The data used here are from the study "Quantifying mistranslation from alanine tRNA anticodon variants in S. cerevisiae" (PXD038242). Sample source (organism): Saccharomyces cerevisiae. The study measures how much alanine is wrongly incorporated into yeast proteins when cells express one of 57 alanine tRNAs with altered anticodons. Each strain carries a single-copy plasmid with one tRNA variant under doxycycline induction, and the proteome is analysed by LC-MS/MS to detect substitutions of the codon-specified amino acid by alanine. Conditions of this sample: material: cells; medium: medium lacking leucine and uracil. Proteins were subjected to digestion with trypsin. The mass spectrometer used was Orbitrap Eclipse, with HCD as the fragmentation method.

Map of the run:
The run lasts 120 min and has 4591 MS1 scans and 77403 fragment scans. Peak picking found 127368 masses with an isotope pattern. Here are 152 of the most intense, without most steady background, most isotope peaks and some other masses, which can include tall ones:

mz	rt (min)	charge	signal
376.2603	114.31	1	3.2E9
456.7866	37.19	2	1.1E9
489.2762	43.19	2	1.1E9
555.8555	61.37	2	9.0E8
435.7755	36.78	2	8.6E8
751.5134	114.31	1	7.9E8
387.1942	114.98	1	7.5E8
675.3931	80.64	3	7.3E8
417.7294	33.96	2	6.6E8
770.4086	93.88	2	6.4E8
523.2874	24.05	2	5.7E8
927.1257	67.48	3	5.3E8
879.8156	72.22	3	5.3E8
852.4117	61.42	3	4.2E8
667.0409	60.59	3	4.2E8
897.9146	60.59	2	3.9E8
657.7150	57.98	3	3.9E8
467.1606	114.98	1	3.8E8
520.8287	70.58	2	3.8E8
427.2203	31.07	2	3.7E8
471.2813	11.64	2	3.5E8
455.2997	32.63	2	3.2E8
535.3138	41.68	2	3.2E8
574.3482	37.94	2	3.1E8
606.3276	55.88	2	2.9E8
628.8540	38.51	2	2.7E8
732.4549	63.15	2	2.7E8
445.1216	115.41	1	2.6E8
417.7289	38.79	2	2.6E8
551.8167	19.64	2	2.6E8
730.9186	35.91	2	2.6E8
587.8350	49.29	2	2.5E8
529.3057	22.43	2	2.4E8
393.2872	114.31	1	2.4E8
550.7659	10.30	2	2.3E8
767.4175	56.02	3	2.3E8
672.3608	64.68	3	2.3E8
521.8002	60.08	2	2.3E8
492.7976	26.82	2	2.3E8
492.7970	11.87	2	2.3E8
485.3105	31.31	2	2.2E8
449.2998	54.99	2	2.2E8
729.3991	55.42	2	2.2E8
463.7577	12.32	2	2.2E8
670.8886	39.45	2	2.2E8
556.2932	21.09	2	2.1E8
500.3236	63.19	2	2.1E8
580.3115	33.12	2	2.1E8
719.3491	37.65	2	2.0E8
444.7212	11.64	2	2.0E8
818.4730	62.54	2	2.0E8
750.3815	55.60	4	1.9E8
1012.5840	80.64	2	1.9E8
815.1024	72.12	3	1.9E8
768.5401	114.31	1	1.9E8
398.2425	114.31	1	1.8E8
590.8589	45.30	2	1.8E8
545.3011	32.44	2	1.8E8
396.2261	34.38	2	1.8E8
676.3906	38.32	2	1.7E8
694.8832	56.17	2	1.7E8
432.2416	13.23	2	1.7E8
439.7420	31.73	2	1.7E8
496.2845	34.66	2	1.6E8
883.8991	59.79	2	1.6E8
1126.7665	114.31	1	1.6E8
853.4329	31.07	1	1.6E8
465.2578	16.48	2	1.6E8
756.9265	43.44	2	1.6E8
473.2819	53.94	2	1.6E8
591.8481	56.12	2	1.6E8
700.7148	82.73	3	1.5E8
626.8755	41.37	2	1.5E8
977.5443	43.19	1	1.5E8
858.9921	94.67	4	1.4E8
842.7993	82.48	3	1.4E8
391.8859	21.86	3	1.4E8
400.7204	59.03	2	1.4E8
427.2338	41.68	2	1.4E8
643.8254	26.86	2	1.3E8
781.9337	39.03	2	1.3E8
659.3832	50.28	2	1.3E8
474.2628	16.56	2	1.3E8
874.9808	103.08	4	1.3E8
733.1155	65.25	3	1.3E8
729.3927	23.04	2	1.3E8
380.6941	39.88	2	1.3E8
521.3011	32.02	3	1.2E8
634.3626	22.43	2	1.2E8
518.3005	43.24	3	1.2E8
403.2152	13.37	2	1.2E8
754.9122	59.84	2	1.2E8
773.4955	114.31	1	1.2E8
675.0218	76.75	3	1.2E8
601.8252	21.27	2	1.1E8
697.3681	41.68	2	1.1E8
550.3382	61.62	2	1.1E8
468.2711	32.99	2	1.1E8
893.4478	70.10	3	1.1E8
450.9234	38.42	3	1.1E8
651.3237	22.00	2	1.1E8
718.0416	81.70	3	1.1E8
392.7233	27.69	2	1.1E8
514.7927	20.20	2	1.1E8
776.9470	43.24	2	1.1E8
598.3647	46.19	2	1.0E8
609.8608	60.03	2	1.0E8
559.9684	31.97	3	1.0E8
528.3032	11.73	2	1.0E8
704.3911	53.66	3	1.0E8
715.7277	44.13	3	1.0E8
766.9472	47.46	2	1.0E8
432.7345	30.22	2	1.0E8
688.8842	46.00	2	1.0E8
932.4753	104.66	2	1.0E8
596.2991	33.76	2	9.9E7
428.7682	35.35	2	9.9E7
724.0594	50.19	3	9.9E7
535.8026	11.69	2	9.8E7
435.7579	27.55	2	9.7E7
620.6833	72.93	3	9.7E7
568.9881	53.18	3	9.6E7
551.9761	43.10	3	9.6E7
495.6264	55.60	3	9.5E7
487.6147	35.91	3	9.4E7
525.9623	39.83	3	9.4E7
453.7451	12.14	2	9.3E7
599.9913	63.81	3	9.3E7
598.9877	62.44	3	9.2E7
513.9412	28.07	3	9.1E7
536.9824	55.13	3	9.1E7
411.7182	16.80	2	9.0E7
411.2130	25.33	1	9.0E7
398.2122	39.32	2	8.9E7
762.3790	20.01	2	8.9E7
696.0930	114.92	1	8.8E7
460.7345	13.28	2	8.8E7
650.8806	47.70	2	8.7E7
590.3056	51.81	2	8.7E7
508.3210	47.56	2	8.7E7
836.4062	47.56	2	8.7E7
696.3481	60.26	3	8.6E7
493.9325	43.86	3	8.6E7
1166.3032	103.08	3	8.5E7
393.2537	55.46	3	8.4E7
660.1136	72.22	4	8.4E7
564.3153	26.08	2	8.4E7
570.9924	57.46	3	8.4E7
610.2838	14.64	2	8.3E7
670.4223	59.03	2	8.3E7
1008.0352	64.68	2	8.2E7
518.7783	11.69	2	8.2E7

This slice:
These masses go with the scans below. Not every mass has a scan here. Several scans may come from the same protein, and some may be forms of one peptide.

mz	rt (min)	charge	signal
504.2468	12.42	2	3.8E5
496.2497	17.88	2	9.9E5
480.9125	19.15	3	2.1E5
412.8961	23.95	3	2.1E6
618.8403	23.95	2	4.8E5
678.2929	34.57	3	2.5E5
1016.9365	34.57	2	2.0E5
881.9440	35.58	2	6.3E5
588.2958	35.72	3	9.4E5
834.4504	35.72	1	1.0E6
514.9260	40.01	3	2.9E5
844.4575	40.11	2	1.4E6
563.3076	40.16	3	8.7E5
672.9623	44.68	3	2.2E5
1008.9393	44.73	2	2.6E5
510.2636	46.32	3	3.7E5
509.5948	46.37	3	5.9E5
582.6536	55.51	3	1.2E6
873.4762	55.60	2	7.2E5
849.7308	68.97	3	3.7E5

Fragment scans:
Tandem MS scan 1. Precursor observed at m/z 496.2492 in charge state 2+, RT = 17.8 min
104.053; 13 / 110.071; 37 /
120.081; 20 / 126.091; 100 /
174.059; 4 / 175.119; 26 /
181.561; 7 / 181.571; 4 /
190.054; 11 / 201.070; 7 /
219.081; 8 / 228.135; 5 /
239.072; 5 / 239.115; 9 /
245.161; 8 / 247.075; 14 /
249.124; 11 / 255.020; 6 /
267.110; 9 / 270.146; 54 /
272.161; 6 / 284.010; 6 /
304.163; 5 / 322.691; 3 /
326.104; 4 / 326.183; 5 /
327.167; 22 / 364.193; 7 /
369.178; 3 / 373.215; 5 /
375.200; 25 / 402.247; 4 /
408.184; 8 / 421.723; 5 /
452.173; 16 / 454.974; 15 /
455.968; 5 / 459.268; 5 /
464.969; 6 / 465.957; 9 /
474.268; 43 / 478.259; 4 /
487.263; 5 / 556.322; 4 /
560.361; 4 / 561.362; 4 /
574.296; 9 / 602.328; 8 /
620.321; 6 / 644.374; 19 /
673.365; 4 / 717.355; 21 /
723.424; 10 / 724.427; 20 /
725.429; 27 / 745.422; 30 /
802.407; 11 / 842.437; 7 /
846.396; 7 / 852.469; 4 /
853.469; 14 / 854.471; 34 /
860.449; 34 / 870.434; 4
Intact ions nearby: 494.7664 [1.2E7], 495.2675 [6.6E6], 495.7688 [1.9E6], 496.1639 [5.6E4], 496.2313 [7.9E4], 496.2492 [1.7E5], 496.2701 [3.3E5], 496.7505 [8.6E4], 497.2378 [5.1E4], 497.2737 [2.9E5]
Proposed peptide: MDTK[Acetyl]VAER - confident
Source protein: Eisosome protein 1 (EIS1, Q05050)
Assignments: y(1) +R (175.12) | y(2) +E (304.16) | y(3) +A (375.20) | y(4) +V (474.27) | y(5) +K[Acetyl] (644.37) | y(5)^2 (322.69) | y(6) +T (745.42) | y(6)^2 (373.22) | y(7) +D (860.45) | b(2) +MD (247.08) | y(7)-H2O (842.44) | y(7)-H2O^2 (421.72) | a(2) (219.08) | imm M (104.05) | imm K(ac)-NH3 (126.09)
Probably co-isolated: FEDAEVQR, 2+, precursor 497.24. Ions: y(3) (402.25) | y(5) (602.33) | y(6) (717.36) | y(7) (846.40)

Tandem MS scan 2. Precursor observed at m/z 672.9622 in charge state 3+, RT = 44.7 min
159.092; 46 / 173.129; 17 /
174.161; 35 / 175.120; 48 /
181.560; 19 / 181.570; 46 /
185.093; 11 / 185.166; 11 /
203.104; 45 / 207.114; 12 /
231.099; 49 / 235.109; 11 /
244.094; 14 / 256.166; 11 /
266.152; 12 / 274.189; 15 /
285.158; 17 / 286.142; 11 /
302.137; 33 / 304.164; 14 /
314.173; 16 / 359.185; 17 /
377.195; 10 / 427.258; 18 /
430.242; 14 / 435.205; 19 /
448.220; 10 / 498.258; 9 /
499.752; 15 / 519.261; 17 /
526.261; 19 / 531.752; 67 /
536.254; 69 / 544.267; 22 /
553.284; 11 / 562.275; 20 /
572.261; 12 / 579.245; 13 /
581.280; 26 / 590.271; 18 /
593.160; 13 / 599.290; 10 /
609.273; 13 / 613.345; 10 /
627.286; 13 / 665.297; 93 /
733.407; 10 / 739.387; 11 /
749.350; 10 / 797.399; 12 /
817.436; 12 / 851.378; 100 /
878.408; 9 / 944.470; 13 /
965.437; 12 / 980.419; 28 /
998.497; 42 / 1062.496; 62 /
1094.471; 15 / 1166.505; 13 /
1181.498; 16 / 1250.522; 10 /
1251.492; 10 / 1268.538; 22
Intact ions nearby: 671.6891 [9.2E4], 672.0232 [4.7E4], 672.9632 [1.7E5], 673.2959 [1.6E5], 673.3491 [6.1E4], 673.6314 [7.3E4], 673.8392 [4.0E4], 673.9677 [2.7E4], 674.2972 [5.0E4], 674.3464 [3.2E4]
Proposed peptide: TEAYNK[Acetyl]SSNEWETMER - confident
Source protein: Eisosome protein 1 (EIS1, Q05050)
Assignments: y(1) +R (175.12) | y(2) +E (304.16) | y(3) +M (435.21) | y(4) +T (536.25) | y(5) +E (665.30) | y(6) +W (851.38) | y(7) +E (980.42) | y(8) +N (1094.47) | y(9) +S (1181.50) | y(10) +S (1268.54) | b(2) +TE (231.10) | b(3) +A (302.14) | b(5) +YN (579.25) | b(6) +K[Acetyl] (749.35) | b(10) (1166.51) | y(10)-H2O (1250.52) | a(2) (203.10) | int. AY-CO (207.11) | int. AY (235.11) | int. NE (244.09) | int. NK[Acetyl] (285.16) | int. YNK[Acetyl] (448.22) | int. AYNK[Acetyl] (519.26) | imm W (159.09)

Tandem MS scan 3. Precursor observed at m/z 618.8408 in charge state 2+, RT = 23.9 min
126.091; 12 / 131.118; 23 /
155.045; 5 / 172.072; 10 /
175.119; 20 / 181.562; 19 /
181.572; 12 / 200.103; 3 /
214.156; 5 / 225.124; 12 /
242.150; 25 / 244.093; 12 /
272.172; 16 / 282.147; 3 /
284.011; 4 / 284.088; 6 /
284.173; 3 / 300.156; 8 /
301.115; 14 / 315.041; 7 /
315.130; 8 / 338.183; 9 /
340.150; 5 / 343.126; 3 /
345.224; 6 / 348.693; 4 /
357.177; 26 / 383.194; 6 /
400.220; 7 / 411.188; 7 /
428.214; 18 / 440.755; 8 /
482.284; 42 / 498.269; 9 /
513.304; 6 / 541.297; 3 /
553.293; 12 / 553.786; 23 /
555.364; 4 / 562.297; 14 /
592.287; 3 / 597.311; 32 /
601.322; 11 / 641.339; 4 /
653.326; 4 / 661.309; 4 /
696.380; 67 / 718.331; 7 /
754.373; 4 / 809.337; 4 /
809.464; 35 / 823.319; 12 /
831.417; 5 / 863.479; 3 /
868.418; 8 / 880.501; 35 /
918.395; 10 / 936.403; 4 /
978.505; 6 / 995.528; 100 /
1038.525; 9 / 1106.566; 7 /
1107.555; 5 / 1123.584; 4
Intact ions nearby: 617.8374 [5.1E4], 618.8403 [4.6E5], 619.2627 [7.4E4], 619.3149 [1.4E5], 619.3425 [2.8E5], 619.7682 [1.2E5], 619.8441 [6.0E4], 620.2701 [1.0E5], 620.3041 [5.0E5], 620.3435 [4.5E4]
Proposed peptide: LQDAIVDHK[Acetyl]R - confident
Source protein: Eisosome protein 1 (EIS1, Q05050)
Assignments: y(1) +R (175.12) | y(2) +K[Acetyl] (345.22) | y(3) +H (482.28) | y(4) +D (597.31) | y(5) +V (696.38) | y(5)^2 (348.69) | y(6) +I (809.46) | y(7) +A (880.50) | y(7)^2 (440.76) | y(8) +D (995.53) | y(8)^2 (498.27) | y(9) +Q (1123.58) | y(9)^2 (562.30) | b(2) +LQ (242.15) | b(3) +D (357.18) | b(4) +A (428.21) | b(5) +I (541.30) | y(7)-NH3 (863.48) | y(8)-NH3 (978.51) | y(9)-NH3 (1106.57) | y(9)-H2O^2 (553.29) | y(9)-NH3^2 (553.79) | b(2)-NH3 (225.12) | b(3)-NH3 (340.15) | b(4)-NH3 (411.19) | a(2) (214.16) | a(4) (400.22) | a(5) (513.30) | int. QD (244.09) | int. DAI (300.16) | int. QDA (315.13) | imm K(ac)-NH3 (126.09)

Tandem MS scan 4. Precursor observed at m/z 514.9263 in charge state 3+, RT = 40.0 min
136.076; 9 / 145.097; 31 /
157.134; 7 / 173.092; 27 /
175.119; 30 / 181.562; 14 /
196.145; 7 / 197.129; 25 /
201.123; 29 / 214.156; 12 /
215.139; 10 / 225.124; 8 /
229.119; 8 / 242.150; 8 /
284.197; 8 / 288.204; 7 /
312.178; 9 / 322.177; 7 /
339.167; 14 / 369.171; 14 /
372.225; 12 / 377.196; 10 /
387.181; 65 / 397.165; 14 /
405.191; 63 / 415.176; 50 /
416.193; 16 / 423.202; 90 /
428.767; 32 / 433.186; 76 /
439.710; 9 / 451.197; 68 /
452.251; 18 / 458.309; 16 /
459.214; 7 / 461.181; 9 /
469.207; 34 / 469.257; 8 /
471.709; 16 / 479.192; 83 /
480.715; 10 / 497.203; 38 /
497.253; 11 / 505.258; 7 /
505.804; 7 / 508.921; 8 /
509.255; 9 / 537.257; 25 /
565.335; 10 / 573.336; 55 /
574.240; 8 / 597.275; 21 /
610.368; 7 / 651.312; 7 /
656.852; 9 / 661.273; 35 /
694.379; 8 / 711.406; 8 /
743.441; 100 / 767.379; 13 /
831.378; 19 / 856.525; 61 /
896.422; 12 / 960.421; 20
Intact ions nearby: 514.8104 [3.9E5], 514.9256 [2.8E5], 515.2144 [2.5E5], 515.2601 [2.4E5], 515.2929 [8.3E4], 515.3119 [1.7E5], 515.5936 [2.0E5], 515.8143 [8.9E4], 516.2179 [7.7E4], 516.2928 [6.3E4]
Proposed peptide: QLDIIEK[Acetyl]SDM[Oxidation]HR - confident
Source protein: Eisosome protein 1 (EIS1, Q05050)
Assignments: y(1) +R (175.12) | y(2) +H (312.18) | y(3) +M[Oxidation] (459.21) | y(4) +D (574.24) | y(5) +S (661.27) | y(6) +K[Acetyl] (831.38) | y(6)^2 (416.19) | y(7) +E (960.42) | y(7)^2 (480.72) | y(8)^2 +I (537.26) | y(10)^2 +DI (651.31) | b(2) +QL (242.15) | y(5)-CH4SO (597.28) | y(6)-CH4SO (767.38) | y(7)-CH4SO (896.42) | y(7)-H2O^2 (471.71) | y(8)-CH4SO^2 (505.26) | b(2)-NH3 (225.12) | b(3)-H2O (339.17) | b(4)-H2O (452.25) | b(5)-H2O (565.34) | b(6)-H2O (694.38) | a(2) (214.16) | prec-H2O^3 (508.92) | prec-H2O^3 isotope (509.26)

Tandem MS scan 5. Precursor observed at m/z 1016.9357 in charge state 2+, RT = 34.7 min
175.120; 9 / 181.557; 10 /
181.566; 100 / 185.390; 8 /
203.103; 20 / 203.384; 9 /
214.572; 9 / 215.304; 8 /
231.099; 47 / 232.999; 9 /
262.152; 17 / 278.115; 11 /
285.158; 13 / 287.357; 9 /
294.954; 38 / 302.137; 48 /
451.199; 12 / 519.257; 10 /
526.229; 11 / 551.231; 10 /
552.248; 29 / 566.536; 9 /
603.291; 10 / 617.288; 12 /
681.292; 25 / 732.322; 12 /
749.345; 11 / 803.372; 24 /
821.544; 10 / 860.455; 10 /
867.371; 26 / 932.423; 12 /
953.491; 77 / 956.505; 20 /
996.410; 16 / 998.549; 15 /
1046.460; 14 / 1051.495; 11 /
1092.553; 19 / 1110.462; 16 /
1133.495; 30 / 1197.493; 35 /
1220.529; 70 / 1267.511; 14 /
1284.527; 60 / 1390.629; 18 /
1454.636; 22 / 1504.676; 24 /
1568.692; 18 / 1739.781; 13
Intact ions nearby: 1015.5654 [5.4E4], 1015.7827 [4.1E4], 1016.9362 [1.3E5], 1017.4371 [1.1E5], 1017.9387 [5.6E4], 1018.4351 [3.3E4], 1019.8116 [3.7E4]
Compared with scan 2, the neutral mass is about 15.99 Da heavier. The peaks in common include scan 2's b(2), b(3), b(6) and y(1). Moved by the same mass: that scan's y(3) to 451.20, y(4) to 552.25, y(5) to 681.29, y(6) to 867.37, y(7) to 996.41.
Proposed peptide: TEAYNK[Acetyl]SSNEWETM[Oxidation]ER - confident
Source protein: Eisosome protein 1 (EIS1, Q05050)
Assignments: y(1) +R (175.12) | y(3) +M[Oxidation]E (451.20) | y(4) +T (552.25) | y(5) +E (681.29) | y(6) +W (867.37) | y(7) +E (996.41) | y(8) +N (1110.46) | y(9) +S (1197.49) | y(10) +S (1284.53) | y(11) +K[Acetyl] (1454.64) | y(12) +N (1568.69) | b(2) +TE (231.10) | b(3) +A (302.14) | b(6) +YNK[Acetyl] (749.35) | y(6)-CH4SO (803.37) | y(7)-CH4SO (932.42) | y(8)-CH4SO (1046.46) | y(9)-CH4SO (1133.50) | y(10)-CH4SO (1220.53) | y(10)-NH3 (1267.51) | y(11)-CH4SO (1390.63) | y(12)-CH4SO (1504.68) | b(6)-NH3 (732.32) | a(2) (203.10) | int. AYNK[Acetyl] (519.26)

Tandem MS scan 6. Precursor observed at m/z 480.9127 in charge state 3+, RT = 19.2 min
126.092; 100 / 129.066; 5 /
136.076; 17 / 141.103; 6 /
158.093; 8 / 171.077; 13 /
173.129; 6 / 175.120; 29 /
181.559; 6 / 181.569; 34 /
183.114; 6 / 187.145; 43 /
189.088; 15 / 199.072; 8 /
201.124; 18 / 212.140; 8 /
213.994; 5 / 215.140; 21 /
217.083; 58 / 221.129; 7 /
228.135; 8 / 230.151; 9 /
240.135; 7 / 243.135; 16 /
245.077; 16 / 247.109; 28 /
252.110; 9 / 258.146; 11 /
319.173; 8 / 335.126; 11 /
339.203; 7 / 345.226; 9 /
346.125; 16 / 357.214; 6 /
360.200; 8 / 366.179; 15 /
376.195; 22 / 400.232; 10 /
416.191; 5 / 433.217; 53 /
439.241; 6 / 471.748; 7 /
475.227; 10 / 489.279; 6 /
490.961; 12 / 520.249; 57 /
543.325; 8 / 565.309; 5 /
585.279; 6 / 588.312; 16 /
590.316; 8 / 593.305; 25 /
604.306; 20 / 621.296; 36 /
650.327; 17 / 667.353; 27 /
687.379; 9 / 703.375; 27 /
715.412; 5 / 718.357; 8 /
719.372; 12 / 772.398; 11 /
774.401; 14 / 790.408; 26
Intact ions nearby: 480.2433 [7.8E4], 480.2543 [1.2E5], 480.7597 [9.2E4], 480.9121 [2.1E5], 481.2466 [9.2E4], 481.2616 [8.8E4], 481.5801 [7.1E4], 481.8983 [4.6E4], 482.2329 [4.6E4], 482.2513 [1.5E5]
Proposed peptide: DIHNIGK[Acetyl]TSGGGSR - confident
Source protein: Eisosome protein 1 (EIS1, Q05050)
Assignments: y(1) +R (175.12) | y(3) +GS (319.17) | y(4) +G (376.20) | y(5) +G (433.22) | y(6) +S (520.25) | y(7) +T (621.30) | b(3) +DIH (366.18) | b(5) +NI (593.31) | b(6) +G (650.33) | y(1)-NH3 (158.09) | y(5)-NH3 (416.19) | a(2) (201.12) | a(5) (565.31) | imm K(ac)-NH3 (126.09)

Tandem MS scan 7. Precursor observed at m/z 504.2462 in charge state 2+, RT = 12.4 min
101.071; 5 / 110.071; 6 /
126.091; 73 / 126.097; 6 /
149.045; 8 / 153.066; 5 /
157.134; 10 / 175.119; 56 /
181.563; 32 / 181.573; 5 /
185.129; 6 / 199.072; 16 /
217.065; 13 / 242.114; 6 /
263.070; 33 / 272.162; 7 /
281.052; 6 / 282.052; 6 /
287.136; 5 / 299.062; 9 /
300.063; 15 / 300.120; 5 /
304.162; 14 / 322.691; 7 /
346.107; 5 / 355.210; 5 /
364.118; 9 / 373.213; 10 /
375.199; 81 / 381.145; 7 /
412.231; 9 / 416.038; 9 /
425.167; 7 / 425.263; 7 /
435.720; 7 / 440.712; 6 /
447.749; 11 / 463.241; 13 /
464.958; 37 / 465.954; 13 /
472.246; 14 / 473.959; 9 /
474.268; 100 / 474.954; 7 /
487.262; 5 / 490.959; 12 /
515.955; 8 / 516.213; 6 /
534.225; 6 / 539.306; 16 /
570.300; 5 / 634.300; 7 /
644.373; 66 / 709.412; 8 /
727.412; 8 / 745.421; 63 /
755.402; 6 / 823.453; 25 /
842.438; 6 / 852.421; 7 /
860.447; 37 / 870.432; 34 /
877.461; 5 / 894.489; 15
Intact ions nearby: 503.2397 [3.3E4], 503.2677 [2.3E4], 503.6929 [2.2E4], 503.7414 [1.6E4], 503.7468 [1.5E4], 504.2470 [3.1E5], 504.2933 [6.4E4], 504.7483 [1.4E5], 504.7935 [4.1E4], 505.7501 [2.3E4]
Compared with scan 1, this peptide measures about 15.99 Da heavier. Recurring here: scan 1's y(2), y(3), y(4), y(5), y(5)^2, y(6), y(6)^2 and y(7). Shifted by that mass: scan 1's b(2) to 263.07.
Proposed peptide: M[Oxidation]DTK[Acetyl]VAER - confident
Source protein: Eisosome protein 1 (EIS1, Q05050)
Assignments: y(1) +R (175.12) | y(2) +E (304.16) | y(3) +A (375.20) | y(4) +V (474.27) | y(5) +K[Acetyl] (644.37) | y(5)^2 (322.69) | y(6) +T (745.42) | y(6)^2 (373.21) | y(7) +D (860.45) | b(2) +M[Oxidation]D (263.07) | b(3) +T (364.12) | b(4) +K[Acetyl] (534.23) | y(2)-NH3 (287.14) | y(6)-H2O (727.41) | y(7)-H2O (842.44) | b(2)-CH4SO (199.07) | b(3)-CH4SO (300.12) | b(3)-H2O (346.11) | b(4)-H2O (516.21) | prec-CH4SO^2 (472.25) | int. TK[Acetyl] (272.16) | imm K(ac)-NH3 (126.09)

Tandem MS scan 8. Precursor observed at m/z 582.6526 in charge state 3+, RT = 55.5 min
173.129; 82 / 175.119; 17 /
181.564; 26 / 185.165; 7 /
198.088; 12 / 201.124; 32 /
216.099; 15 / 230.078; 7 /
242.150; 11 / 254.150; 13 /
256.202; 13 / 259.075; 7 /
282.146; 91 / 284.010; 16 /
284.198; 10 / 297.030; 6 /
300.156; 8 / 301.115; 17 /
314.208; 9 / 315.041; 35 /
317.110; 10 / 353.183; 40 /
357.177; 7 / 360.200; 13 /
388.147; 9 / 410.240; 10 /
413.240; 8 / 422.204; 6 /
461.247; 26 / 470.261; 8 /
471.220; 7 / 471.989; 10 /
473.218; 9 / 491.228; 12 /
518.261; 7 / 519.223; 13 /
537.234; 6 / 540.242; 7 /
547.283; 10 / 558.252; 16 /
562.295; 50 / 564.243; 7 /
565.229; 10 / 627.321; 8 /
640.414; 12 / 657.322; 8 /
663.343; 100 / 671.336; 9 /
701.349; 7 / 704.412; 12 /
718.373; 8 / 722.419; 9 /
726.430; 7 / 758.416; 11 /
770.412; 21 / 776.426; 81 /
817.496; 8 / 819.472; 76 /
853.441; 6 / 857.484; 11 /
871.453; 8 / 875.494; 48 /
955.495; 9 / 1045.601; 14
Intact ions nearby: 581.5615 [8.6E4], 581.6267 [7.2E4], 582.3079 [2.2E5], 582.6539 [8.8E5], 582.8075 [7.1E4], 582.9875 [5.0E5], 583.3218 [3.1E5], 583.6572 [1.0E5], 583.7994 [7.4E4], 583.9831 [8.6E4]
Proposed peptide: SIISNDAK[Acetyl]VLTTTANR - confident
Source protein: Eisosome protein 1 (EIS1, Q05050)
Assignments: y(1) +R (175.12) | y(3) +AN (360.20) | y(4) +T (461.25) | y(5) +T (562.30) | y(6) +T (663.34) | y(7) +L (776.43) | y(8) +V (875.49) | y(9) +K[Acetyl] (1045.60) | b(2) +SI (201.12) | b(3) +I (314.21) | b(7) (701.35) | b(8) +K[Acetyl] (871.45) | y(7)-H2O (758.42) | y(8)-H2O (857.48) | b(8)-H2O (853.44) | a(2) (173.13) | int. ND (230.08) | int. AK[Acetyl] (242.15) | int. NDA (301.12) | int. SND (317.11) | int. DAK[Acetyl] (357.18) | int. SNDA (388.15) | int. NDAK[Acetyl] (471.22)

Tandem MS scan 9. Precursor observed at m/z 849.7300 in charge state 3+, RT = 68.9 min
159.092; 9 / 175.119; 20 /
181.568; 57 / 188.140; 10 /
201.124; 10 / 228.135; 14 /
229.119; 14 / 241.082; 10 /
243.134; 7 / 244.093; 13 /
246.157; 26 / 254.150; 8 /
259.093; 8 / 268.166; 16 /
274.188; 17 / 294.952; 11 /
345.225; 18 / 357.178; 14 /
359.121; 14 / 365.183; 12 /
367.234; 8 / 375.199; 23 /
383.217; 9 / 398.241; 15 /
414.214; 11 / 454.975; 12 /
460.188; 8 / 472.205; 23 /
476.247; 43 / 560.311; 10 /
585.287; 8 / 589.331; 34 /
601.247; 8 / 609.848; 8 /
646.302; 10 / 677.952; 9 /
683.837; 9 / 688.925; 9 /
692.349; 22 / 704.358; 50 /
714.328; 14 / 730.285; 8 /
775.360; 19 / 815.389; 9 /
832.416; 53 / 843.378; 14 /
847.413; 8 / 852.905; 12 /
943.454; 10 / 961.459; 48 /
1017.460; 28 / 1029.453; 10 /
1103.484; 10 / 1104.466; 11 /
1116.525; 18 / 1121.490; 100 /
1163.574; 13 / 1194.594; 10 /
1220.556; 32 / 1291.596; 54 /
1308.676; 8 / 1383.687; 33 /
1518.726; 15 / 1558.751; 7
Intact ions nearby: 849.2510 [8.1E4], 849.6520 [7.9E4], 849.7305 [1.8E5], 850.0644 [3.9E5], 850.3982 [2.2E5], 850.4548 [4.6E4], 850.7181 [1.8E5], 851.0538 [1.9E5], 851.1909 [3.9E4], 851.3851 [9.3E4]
Proposed peptide: LDQDLEEWGK[Acetyl]K[Acetyl]C[Carbamidomethyl]EQDITEAR - probable
Source protein: Eisosome protein 1 (EIS1, Q05050)
Assignments: y(1) +R (175.12) | y(2) +A (246.16) | y(3) +E (375.20) | y(4) +T (476.25) | y(5) +I (589.33) | y(6) +D (704.36) | y(7) +Q (832.42) | y(8) +E (961.46) | y(9) +C[Carbamidomethyl] (1121.49) | y(10) +K[Acetyl] (1291.60) | y(10)^2 (646.30) | y(12) +GK[Acetyl] (1518.73) | y(13)^2 +W (852.91) | b(2) +LD (229.12) | b(3) +Q (357.18) | b(4) +D (472.21) | b(5) +L (585.29) | b(6) +E (714.33) | b(7) +E (843.38) | b(8) +W (1029.45) | y(7)-NH3 (815.39) | y(8)-H2O (943.45) | y(9)-H2O (1103.48) | y(9)-NH3 (1104.47) | a(2) (201.12) | int. GK[Acetyl] (228.14) | int. EE-H2O (241.08) | int. LE (243.13) | int. DQ (244.09) | int. EE (259.09) | int. DQD (359.12) | int. GK[Acetyl]K[Acetyl] (398.24) | int. WGK[Acetyl] (414.21) | int. K[Acetyl]C[Carbamidomethyl]E (460.19) | imm W (159.09)

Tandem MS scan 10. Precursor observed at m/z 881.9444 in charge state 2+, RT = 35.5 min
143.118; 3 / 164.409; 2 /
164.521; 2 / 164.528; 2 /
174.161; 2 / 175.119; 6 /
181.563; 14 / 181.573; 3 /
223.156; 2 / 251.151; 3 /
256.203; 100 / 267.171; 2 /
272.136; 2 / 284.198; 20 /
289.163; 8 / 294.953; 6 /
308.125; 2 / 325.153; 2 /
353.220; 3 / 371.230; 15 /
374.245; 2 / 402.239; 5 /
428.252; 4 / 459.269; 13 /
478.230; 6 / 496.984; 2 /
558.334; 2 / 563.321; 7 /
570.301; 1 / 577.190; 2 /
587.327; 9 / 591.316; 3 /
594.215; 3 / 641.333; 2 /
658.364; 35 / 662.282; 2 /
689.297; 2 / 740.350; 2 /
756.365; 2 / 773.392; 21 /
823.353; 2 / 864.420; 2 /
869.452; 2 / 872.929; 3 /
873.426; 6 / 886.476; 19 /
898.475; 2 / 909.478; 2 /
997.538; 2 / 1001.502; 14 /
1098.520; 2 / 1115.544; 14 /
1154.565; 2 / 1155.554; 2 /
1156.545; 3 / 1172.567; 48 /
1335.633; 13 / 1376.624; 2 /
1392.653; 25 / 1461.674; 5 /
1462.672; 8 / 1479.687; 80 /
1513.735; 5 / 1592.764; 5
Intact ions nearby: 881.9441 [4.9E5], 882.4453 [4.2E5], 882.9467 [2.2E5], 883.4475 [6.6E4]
Proposed peptide: K[Acetyl]ISGYGNDLDAQK[Acetyl]NR - probable
Source protein: Eisosome protein 1 (EIS1, Q05050)
Assignments: y(1) +R (175.12) | y(2) +N (289.16) | y(3) +K[Acetyl] (459.27) | y(4) +Q (587.33) | y(5) +A (658.36) | y(6) +D (773.39) | y(7) +L (886.48) | y(8) +D (1001.50) | y(9) +N (1115.54) | y(10) +G (1172.57) | y(11) +Y (1335.63) | y(12) +G (1392.65) | y(13) +S (1479.69) | y(13)^2 (740.35) | y(14) +I (1592.76) | b(2) +K[Acetyl]I (284.20) | b(3) +S (371.23) | b(4) +G (428.25) | b(5) +Y (591.32) | y(2)-NH3 (272.14) | y(4)-NH3 (570.30) | y(5)-NH3 (641.33) | y(6)-NH3 (756.37) | y(7)-NH3 (869.45) | y(9)-NH3 (1098.52) | y(10)-H2O (1154.57) | y(13)-H2O (1461.67) | y(13)-NH3 (1462.67) | b(2)-NH3 (267.17) | b(3)-H2O (353.22) | a(1) (143.12) | a(2) (256.20) | a(5) (563.32) | prec-H2O^2 (872.93) | prec-NH3^2 (873.43) | int. SGY (308.13)

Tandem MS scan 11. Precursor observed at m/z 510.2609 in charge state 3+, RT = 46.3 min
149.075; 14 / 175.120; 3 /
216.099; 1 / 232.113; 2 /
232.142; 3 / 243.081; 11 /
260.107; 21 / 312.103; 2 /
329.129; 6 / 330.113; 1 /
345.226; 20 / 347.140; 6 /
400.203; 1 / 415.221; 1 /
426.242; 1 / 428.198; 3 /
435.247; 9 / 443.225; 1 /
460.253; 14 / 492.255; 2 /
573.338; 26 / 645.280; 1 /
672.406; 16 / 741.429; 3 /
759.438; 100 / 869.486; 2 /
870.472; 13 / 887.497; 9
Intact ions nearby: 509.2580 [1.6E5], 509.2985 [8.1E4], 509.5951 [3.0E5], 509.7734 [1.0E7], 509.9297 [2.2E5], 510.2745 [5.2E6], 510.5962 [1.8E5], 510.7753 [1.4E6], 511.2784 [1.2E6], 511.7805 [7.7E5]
Proposed peptide: none found

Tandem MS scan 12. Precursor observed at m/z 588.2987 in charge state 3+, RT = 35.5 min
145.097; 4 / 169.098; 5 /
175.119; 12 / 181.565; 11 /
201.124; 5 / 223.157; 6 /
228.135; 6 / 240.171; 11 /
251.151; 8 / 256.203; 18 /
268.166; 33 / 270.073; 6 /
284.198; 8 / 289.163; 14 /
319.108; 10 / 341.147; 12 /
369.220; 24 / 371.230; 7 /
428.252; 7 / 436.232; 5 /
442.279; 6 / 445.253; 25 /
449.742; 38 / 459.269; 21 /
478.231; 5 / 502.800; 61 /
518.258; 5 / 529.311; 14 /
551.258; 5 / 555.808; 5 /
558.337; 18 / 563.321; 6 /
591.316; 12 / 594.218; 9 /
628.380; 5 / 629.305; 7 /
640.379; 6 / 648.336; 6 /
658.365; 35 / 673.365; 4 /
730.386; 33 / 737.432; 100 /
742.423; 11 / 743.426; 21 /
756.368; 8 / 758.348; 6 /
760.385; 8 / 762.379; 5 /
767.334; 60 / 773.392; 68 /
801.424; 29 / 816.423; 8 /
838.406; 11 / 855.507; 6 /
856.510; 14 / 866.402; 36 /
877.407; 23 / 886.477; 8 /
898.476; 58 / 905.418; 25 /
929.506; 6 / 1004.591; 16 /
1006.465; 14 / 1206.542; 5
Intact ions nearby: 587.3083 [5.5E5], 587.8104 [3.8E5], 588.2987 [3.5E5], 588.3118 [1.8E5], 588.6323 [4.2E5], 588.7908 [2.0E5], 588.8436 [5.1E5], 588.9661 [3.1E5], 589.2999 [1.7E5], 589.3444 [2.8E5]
Same neutral mass as scan 10, at another charge and at about the same time. Shared peaks include scan 10's b(4), b(5), y(1), y(2), y(3), y(5), y(6) and y(7).
Proposed peptide: K[Acetyl]ISGYGNDLDAQK[Acetyl]NR - probable
Source protein: Eisosome protein 1 (EIS1, Q05050)
Assignments: y(1) +R (175.12) | y(2) +N (289.16) | y(3) +K[Acetyl] (459.27) | y(5) +AQ (658.37) | y(6) +D (773.39) | y(7) +L (886.48) | b(2) +K[Acetyl]I (284.20) | b(3) +S (371.23) | b(4) +G (428.25) | b(5) +Y (591.32) | b(6) +G (648.34) | b(7) +N (762.38) | b(8) +D (877.41) | y(6)-NH3 (756.37) | a(2) (256.20) | a(5) (563.32)

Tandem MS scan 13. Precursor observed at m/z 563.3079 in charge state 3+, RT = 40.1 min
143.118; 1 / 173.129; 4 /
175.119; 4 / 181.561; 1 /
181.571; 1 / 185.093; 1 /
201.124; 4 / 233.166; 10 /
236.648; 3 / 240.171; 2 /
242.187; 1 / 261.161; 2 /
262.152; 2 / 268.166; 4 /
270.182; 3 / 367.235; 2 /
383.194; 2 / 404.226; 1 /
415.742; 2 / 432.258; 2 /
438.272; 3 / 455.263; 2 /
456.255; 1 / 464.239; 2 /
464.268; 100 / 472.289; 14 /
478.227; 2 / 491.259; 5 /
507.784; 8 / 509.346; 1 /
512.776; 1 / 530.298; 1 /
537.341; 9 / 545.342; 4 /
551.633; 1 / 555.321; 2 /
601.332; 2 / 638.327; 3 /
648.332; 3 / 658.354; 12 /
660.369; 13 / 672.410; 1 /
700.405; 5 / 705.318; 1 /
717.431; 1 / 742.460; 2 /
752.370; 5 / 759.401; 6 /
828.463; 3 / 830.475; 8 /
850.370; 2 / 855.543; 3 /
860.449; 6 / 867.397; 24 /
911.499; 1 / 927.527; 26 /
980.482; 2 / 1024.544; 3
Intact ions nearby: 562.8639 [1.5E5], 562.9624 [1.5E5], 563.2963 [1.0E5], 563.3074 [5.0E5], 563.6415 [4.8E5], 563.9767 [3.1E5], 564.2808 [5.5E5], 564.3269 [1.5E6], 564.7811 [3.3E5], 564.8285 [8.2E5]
Proposed peptide: K[Acetyl]PK[Acetyl]VYQTTGEPLSR - probable
Source protein: Eisosome protein 1 (EIS1, Q05050)
Assignments: y(1) +R (175.12) | y(2) +S (262.15) | y(4) +PL (472.29) | y(4)^2 (236.65) | y(5) +E (601.33) | y(6) +G (658.35) | y(7) +T (759.40) | y(8) +T (860.45) | b(2) +K[Acetyl]P (268.17) | b(3) +K[Acetyl] (438.27) | b(4) +V (537.34) | b(5) +Y (700.41) | b(6) +Q (828.46) | y(4)-NH3 (455.26) | b(7)-H2O (911.50) | b(7)-H2O^2 (456.26) | b(11)-H2O^2 (648.33) | a(1) (143.12) | a(2) (240.17) | a(4) (509.35) | a(5) (672.41) | int. PK[Acetyl]V (367.24) | int. PK[Acetyl]VY (530.30)

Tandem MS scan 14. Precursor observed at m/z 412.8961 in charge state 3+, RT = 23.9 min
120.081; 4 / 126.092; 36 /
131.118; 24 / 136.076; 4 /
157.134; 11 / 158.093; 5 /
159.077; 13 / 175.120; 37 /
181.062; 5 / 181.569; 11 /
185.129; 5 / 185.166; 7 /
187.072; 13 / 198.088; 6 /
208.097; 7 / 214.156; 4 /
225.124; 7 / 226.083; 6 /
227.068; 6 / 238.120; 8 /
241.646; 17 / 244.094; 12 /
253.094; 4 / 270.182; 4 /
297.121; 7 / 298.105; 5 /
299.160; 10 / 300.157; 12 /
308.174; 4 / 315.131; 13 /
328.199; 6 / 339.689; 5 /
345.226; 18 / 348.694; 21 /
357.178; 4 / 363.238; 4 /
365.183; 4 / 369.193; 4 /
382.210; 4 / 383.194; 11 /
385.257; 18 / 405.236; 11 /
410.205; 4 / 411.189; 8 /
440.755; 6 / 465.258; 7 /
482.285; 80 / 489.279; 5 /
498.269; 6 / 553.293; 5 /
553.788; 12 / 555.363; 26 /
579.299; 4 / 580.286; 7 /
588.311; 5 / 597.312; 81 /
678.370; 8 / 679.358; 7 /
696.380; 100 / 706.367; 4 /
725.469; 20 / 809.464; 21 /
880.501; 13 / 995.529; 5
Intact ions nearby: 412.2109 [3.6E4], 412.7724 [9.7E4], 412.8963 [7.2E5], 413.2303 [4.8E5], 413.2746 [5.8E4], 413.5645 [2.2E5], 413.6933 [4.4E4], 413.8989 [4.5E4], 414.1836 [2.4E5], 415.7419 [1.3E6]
The same neutral mass as scan 3, at another charge and at about the same time. Shared peaks include scan 3's y(4), y(5), y(5)^2, y(6), y(7), y(7)^2, y(8) and y(8)^2.
Proposed peptide: LQDAIVDHK[Acetyl]R - confident
Source protein: Eisosome protein 1 (EIS1, Q05050)
Assignments: y(1) +R (175.12) | y(2) +K[Acetyl] (345.23) | y(3) +H (482.29) | y(3)^2 (241.65) | y(4) +D (597.31) | y(4)^2 (299.16) | y(5) +V (696.38) | y(5)^2 (348.69) | y(6) +I (809.46) | y(6)^2 (405.24) | y(7) +A (880.50) | y(7)^2 (440.76) | y(8) +D (995.53) | y(8)^2 (498.27) | b(3) +LQD (357.18) | y(1)-NH3 (158.09) | y(2)-NH3 (328.20) | y(3)-NH3 (465.26) | y(4)-H2O (579.30) | y(4)-NH3 (580.29) | y(5)-H2O (678.37) | y(5)-NH3 (679.36) | y(5)-H2O^2 (339.69) | y(9)-H2O^2 (553.29) | y(9)-NH3^2 (553.79) | b(2)-NH3 (225.12) | b(4)-H2O (410.21) | b(4)-NH3 (411.19) | a(2) (214.16) | int. AI-CO (157.13) | int. DA-CO (159.08) | int. AI (185.13) | int. DA (187.07) | int. QD (244.09) | int. DH (253.09) | int. DAI (300.16) | int. HK[Acetyl] (308.17) | int. QDA (315.13) | imm K(ac)-NH3 (126.09)

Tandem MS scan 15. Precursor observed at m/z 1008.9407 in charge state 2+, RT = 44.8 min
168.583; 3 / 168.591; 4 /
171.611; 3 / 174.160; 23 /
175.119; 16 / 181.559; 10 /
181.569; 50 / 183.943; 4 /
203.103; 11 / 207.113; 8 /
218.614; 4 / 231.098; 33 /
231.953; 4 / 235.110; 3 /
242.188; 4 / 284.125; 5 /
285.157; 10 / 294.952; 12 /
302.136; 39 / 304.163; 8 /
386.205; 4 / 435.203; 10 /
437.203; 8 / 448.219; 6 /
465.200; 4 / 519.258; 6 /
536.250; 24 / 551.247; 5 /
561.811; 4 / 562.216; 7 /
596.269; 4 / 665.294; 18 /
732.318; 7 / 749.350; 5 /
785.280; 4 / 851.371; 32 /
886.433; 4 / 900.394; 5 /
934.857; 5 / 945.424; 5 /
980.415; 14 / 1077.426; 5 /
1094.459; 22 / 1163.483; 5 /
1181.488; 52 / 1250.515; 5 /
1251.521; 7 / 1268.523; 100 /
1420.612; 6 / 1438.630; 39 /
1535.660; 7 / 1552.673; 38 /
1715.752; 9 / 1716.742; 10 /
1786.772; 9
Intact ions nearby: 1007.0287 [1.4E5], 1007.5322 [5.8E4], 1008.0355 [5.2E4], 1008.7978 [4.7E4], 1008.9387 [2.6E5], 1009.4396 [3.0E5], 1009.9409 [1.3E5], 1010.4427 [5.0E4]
Same neutral mass as scan 2, in a different charge state and at about the same time. Recurring here: scan 2's y(3), y(4), y(5), y(6), y(7), y(8), y(9) and y(10).
Proposed peptide: TEAYNK[Acetyl]SSNEWETMER - confident
Source protein: Eisosome protein 1 (EIS1, Q05050)
Assignments: y(1) +R (175.12) | y(2) +E (304.16) | y(3) +M (435.20) | y(4) +T (536.25) | y(5) +E (665.29) | y(6) +W (851.37) | y(7) +E (980.42) | y(8) +N (1094.46) | y(9) +S (1181.49) | y(10) +S (1268.52) | y(11) +K[Acetyl] (1438.63) | y(12) +N (1552.67) | y(13) +Y (1715.75) | y(14) +A (1786.77) | b(2) +TE (231.10) | b(3) +A (302.14) | b(4) +Y (465.20) | b(6) +NK[Acetyl] (749.35) | y(8)-NH3 (1077.43) | y(9)-H2O (1163.48) | y(10)-H2O (1250.52) | y(11)-H2O (1420.61) | y(12)-NH3 (1535.66) | b(3)-H2O (284.13) | b(5)-NH3 (562.22) | b(6)-NH3 (732.32) | a(2) (203.10) | a(4) (437.20) | int. AY-CO (207.11) | int. AY (235.11) | int. NK[Acetyl] (285.16) | int. YNK[Acetyl] (448.22) | int. AYNK[Acetyl] (519.26) | y(10)-H2O isotope (1251.52) | y(13) isotope (1716.74)

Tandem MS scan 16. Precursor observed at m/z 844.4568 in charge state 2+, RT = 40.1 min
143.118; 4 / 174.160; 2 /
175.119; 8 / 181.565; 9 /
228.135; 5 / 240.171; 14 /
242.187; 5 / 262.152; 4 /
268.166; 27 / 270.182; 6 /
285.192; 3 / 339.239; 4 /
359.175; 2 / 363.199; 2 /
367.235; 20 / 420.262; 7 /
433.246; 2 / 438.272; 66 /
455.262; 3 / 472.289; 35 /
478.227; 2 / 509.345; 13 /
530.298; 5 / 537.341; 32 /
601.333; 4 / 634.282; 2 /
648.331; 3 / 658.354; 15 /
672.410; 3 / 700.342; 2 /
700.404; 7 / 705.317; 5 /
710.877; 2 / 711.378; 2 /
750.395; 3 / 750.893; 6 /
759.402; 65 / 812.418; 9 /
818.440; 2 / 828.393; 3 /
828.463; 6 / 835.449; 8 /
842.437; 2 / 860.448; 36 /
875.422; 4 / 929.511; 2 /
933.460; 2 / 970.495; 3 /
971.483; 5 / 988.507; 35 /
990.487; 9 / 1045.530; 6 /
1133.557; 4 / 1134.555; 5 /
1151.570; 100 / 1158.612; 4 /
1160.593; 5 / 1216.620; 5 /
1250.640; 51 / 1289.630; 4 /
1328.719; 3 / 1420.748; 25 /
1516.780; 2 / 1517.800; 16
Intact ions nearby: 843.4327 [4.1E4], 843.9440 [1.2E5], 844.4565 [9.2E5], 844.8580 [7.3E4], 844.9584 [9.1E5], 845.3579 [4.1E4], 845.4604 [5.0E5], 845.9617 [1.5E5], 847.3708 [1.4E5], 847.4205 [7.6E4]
The same neutral mass as scan 13, in a different charge state and at about the same time. Recurring here: scan 13's b(6), y(1), y(2), y(4), y(5), y(6), y(7) and y(8).
Proposed peptide: K[Acetyl]PK[Acetyl]VYQTTGEPLSR - probable
Source protein: Eisosome protein 1 (EIS1, Q05050)
Assignments: y(1) +R (175.12) | y(2) +S (262.15) | y(4) +PL (472.29) | y(5) +E (601.33) | y(6) +G (658.35) | y(7) +T (759.40) | y(8) +T (860.45) | y(9) +Q (988.51) | y(10) +Y (1151.57) | y(11) +V (1250.64) | y(12) +K[Acetyl] (1420.75) | y(12)^2 (710.88) | y(13) +P (1517.80) | b(2) +K[Acetyl]P (268.17) | b(3) +K[Acetyl] (438.27) | b(4) +V (537.34) | b(5) +Y (700.40) | b(6) +Q (828.46) | b(7) +T (929.51) | b(10) +TGE (1216.62) | y(4)-NH3 (455.26) | y(8)-H2O (842.44) | y(9)-H2O (970.50) | y(9)-NH3 (971.48) | y(10)-H2O (1133.56) | y(10)-NH3 (1134.56) | y(13)-H2O^2 (750.40) | y(13)-NH3^2 (750.89) | b(3)-H2O (420.26) | b(11)-H2O^2 (648.33) | a(1) (143.12) | a(2) (240.17) | a(4) (509.35) | a(5) (672.41) | prec-H2O^2 (835.45) | int. K[Acetyl]V-CO (242.19) | int. K[Acetyl]V (270.18) | int. PK[Acetyl]V (367.24) | int. K[Acetyl]VY (433.25) | int. PK[Acetyl]VY (530.30) | y(12)^2 isotope (711.38)

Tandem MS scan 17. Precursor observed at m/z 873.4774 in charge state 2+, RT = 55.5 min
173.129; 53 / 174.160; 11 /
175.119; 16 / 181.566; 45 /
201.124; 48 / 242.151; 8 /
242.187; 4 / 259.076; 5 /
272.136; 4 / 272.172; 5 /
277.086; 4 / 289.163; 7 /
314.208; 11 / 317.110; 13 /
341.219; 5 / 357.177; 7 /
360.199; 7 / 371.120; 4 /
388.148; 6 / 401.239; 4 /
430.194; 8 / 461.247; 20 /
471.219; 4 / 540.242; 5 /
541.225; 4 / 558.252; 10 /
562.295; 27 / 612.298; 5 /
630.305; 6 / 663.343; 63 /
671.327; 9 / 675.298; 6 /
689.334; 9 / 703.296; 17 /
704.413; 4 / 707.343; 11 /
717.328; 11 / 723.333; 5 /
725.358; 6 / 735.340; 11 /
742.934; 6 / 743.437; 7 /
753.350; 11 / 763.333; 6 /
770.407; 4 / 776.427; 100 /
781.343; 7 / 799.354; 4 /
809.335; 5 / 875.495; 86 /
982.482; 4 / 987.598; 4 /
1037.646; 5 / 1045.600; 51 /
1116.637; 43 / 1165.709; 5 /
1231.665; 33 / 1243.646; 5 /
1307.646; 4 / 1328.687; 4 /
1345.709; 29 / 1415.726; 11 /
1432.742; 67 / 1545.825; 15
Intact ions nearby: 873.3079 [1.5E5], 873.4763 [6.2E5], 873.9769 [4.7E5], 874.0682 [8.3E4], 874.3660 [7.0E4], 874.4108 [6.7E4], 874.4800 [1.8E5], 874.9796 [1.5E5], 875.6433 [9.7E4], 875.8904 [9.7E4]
The same neutral mass as scan 8, at another charge and at about the same time. Shared peaks include that scan's y(1), y(3), y(4), y(5), y(6), y(7), y(8) and y(9).
Proposed peptide: SIISNDAK[Acetyl]VLTTTANR - confident
Source protein: Eisosome protein 1 (EIS1, Q05050)
Assignments: y(1) +R (175.12) | y(2) +N (289.16) | y(3) +A (360.20) | y(4) +T (461.25) | y(5) +T (562.30) | y(6) +T (663.34) | y(7) +L (776.43) | y(8) +V (875.50) | y(9) +K[Acetyl] (1045.60) | y(10) +A (1116.64) | y(11) +D (1231.67) | y(12) +N (1345.71) | y(13) +S (1432.74) | y(14) +I (1545.83) | b(2) +SI (201.12) | b(3) +I (314.21) | b(4) +S (401.24) | b(6) +ND (630.31) | y(2)-NH3 (272.14) | y(12)-NH3 (1328.69) | y(13)-NH3 (1415.73) | b(6)-H2O (612.30) | a(2) (173.13) | int. AK[Acetyl] (242.15) | int. SND (317.11) | int. AK[Acetyl]V (341.22) | int. DAK[Acetyl] (357.18) | int. SNDA (388.15) | int. ISND (430.19) | int. NDAK[Acetyl] (471.22)

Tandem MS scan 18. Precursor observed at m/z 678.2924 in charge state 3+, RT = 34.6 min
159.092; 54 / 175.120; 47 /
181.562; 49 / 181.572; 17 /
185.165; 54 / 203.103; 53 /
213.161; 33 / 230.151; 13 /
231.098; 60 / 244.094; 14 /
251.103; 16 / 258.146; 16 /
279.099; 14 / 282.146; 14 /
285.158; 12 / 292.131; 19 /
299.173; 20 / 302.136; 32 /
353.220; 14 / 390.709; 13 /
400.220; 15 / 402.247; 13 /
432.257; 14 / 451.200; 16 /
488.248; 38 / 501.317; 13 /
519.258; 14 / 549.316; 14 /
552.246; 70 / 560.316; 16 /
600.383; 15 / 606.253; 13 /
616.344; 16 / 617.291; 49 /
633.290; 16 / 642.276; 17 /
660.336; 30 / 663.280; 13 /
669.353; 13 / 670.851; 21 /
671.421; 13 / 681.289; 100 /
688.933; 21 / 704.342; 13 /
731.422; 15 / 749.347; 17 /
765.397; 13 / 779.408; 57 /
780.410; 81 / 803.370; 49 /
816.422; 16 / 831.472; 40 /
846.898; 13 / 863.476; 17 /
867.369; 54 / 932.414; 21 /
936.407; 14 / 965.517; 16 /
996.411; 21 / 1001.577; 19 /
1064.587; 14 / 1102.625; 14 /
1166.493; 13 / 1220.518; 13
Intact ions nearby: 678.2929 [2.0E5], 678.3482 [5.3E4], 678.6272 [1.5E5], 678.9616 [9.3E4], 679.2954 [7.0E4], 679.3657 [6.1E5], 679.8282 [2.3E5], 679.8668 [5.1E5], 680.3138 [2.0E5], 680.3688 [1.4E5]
The same neutral mass as scan 5, at another charge and at about the same time. The peaks in common include scan 5's b(3), b(6), y(1), y(3), y(4), y(5), y(6) and y(7).
Proposed peptide: TEAYNK[Acetyl]SSNEWETM[Oxidation]ER - confident
Source protein: Eisosome protein 1 (EIS1, Q05050)
Assignments: y(1) +R (175.12) | y(3) +M[Oxidation]E (451.20) | y(4) +T (552.25) | y(5) +E (681.29) | y(6) +W (867.37) | y(7) +E (996.41) | b(2) +TE (231.10) | b(3) +A (302.14) | b(6) +YNK[Acetyl] (749.35) | b(10) (1166.49) | y(4)-CH4SO (488.25) | y(5)-CH4SO (617.29) | y(5)-H2O (663.28) | y(6)-CH4SO (803.37) | y(7)-CH4SO (932.41) | y(10)-CH4SO (1220.52) | a(2) (203.10) | int. AYNK[Acetyl] (519.26) | imm W (159.09)

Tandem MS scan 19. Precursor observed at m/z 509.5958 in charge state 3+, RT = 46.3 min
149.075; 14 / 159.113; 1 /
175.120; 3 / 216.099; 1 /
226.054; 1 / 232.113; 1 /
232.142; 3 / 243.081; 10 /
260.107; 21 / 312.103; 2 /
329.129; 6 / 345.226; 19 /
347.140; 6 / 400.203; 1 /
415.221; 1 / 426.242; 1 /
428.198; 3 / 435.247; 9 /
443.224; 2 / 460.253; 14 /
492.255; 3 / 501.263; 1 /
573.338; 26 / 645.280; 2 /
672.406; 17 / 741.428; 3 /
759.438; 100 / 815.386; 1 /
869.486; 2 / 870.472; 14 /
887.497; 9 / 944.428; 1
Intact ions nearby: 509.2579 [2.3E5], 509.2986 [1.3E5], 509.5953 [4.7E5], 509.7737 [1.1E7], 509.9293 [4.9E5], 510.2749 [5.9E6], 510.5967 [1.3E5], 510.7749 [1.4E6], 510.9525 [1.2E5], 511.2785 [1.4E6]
Against scan 4, the neutral mass is about 15.99 Da lighter. The peaks in common include scan 4's y(1). Shifted by that mass: scan 4's y(3) to 443.22, y(5) to 645.28, y(6) to 815.39, y(7) to 944.43.
Proposed peptide: QLDIIEK[Acetyl]SDMHR - probable
Source protein: Eisosome protein 1 (EIS1, Q05050)
Assignments: y(1) +R (175.12) | y(3) +MH (443.22) | y(5) +SD (645.28) | y(6) +K[Acetyl] (815.39) | y(7) +E (944.43)

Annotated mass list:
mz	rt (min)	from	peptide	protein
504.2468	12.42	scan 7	M[Oxidation]DTK[Acetyl]VAER	EIS1
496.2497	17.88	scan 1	MDTK[Acetyl]VAER	EIS1
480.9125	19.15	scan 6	DIHNIGK[Acetyl]TSGGGSR	EIS1
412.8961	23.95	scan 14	LQDAIVDHK[Acetyl]R	EIS1
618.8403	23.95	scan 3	LQDAIVDHK[Acetyl]R	EIS1
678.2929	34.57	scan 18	TEAYNK[Acetyl]SSNEWETM[Oxidation]ER	EIS1
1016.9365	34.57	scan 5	TEAYNK[Acetyl]SSNEWETM[Oxidation]ER	EIS1
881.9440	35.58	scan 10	K[Acetyl]ISGYGNDLDAQK[Acetyl]NR	EIS1
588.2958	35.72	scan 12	K[Acetyl]ISGYGNDLDAQK[Acetyl]NR	EIS1
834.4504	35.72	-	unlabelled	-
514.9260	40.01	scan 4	QLDIIEK[Acetyl]SDM[Oxidation]HR	EIS1
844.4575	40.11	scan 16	K[Acetyl]PK[Acetyl]VYQTTGEPLSR	EIS1
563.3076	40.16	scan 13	K[Acetyl]PK[Acetyl]VYQTTGEPLSR	EIS1
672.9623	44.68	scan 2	TEAYNK[Acetyl]SSNEWETMER	EIS1
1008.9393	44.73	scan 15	TEAYNK[Acetyl]SSNEWETMER	EIS1
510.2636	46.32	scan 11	unlabelled	-
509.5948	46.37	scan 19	QLDIIEK[Acetyl]SDMHR	EIS1
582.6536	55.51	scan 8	SIISNDAK[Acetyl]VLTTTANR	EIS1
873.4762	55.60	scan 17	SIISNDAK[Acetyl]VLTTTANR	EIS1
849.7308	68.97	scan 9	LDQDLEEWGK[Acetyl]K[Acetyl]C[Carbamidomethyl]EQDITEAR	EIS1

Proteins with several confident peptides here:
- Scans 1, 2, 3, 4, 5, 6, 7, 8, 9, 10, 12, 13, 14, 15, 16, 17, 18 and 19: 9 peptides of Eisosome protein 1 (EIS1, Q05050). These scans cover residues 11-24, 44-57, 338-349, 425-456, 479-486, 515-534 and 572-596 of its 843 residues.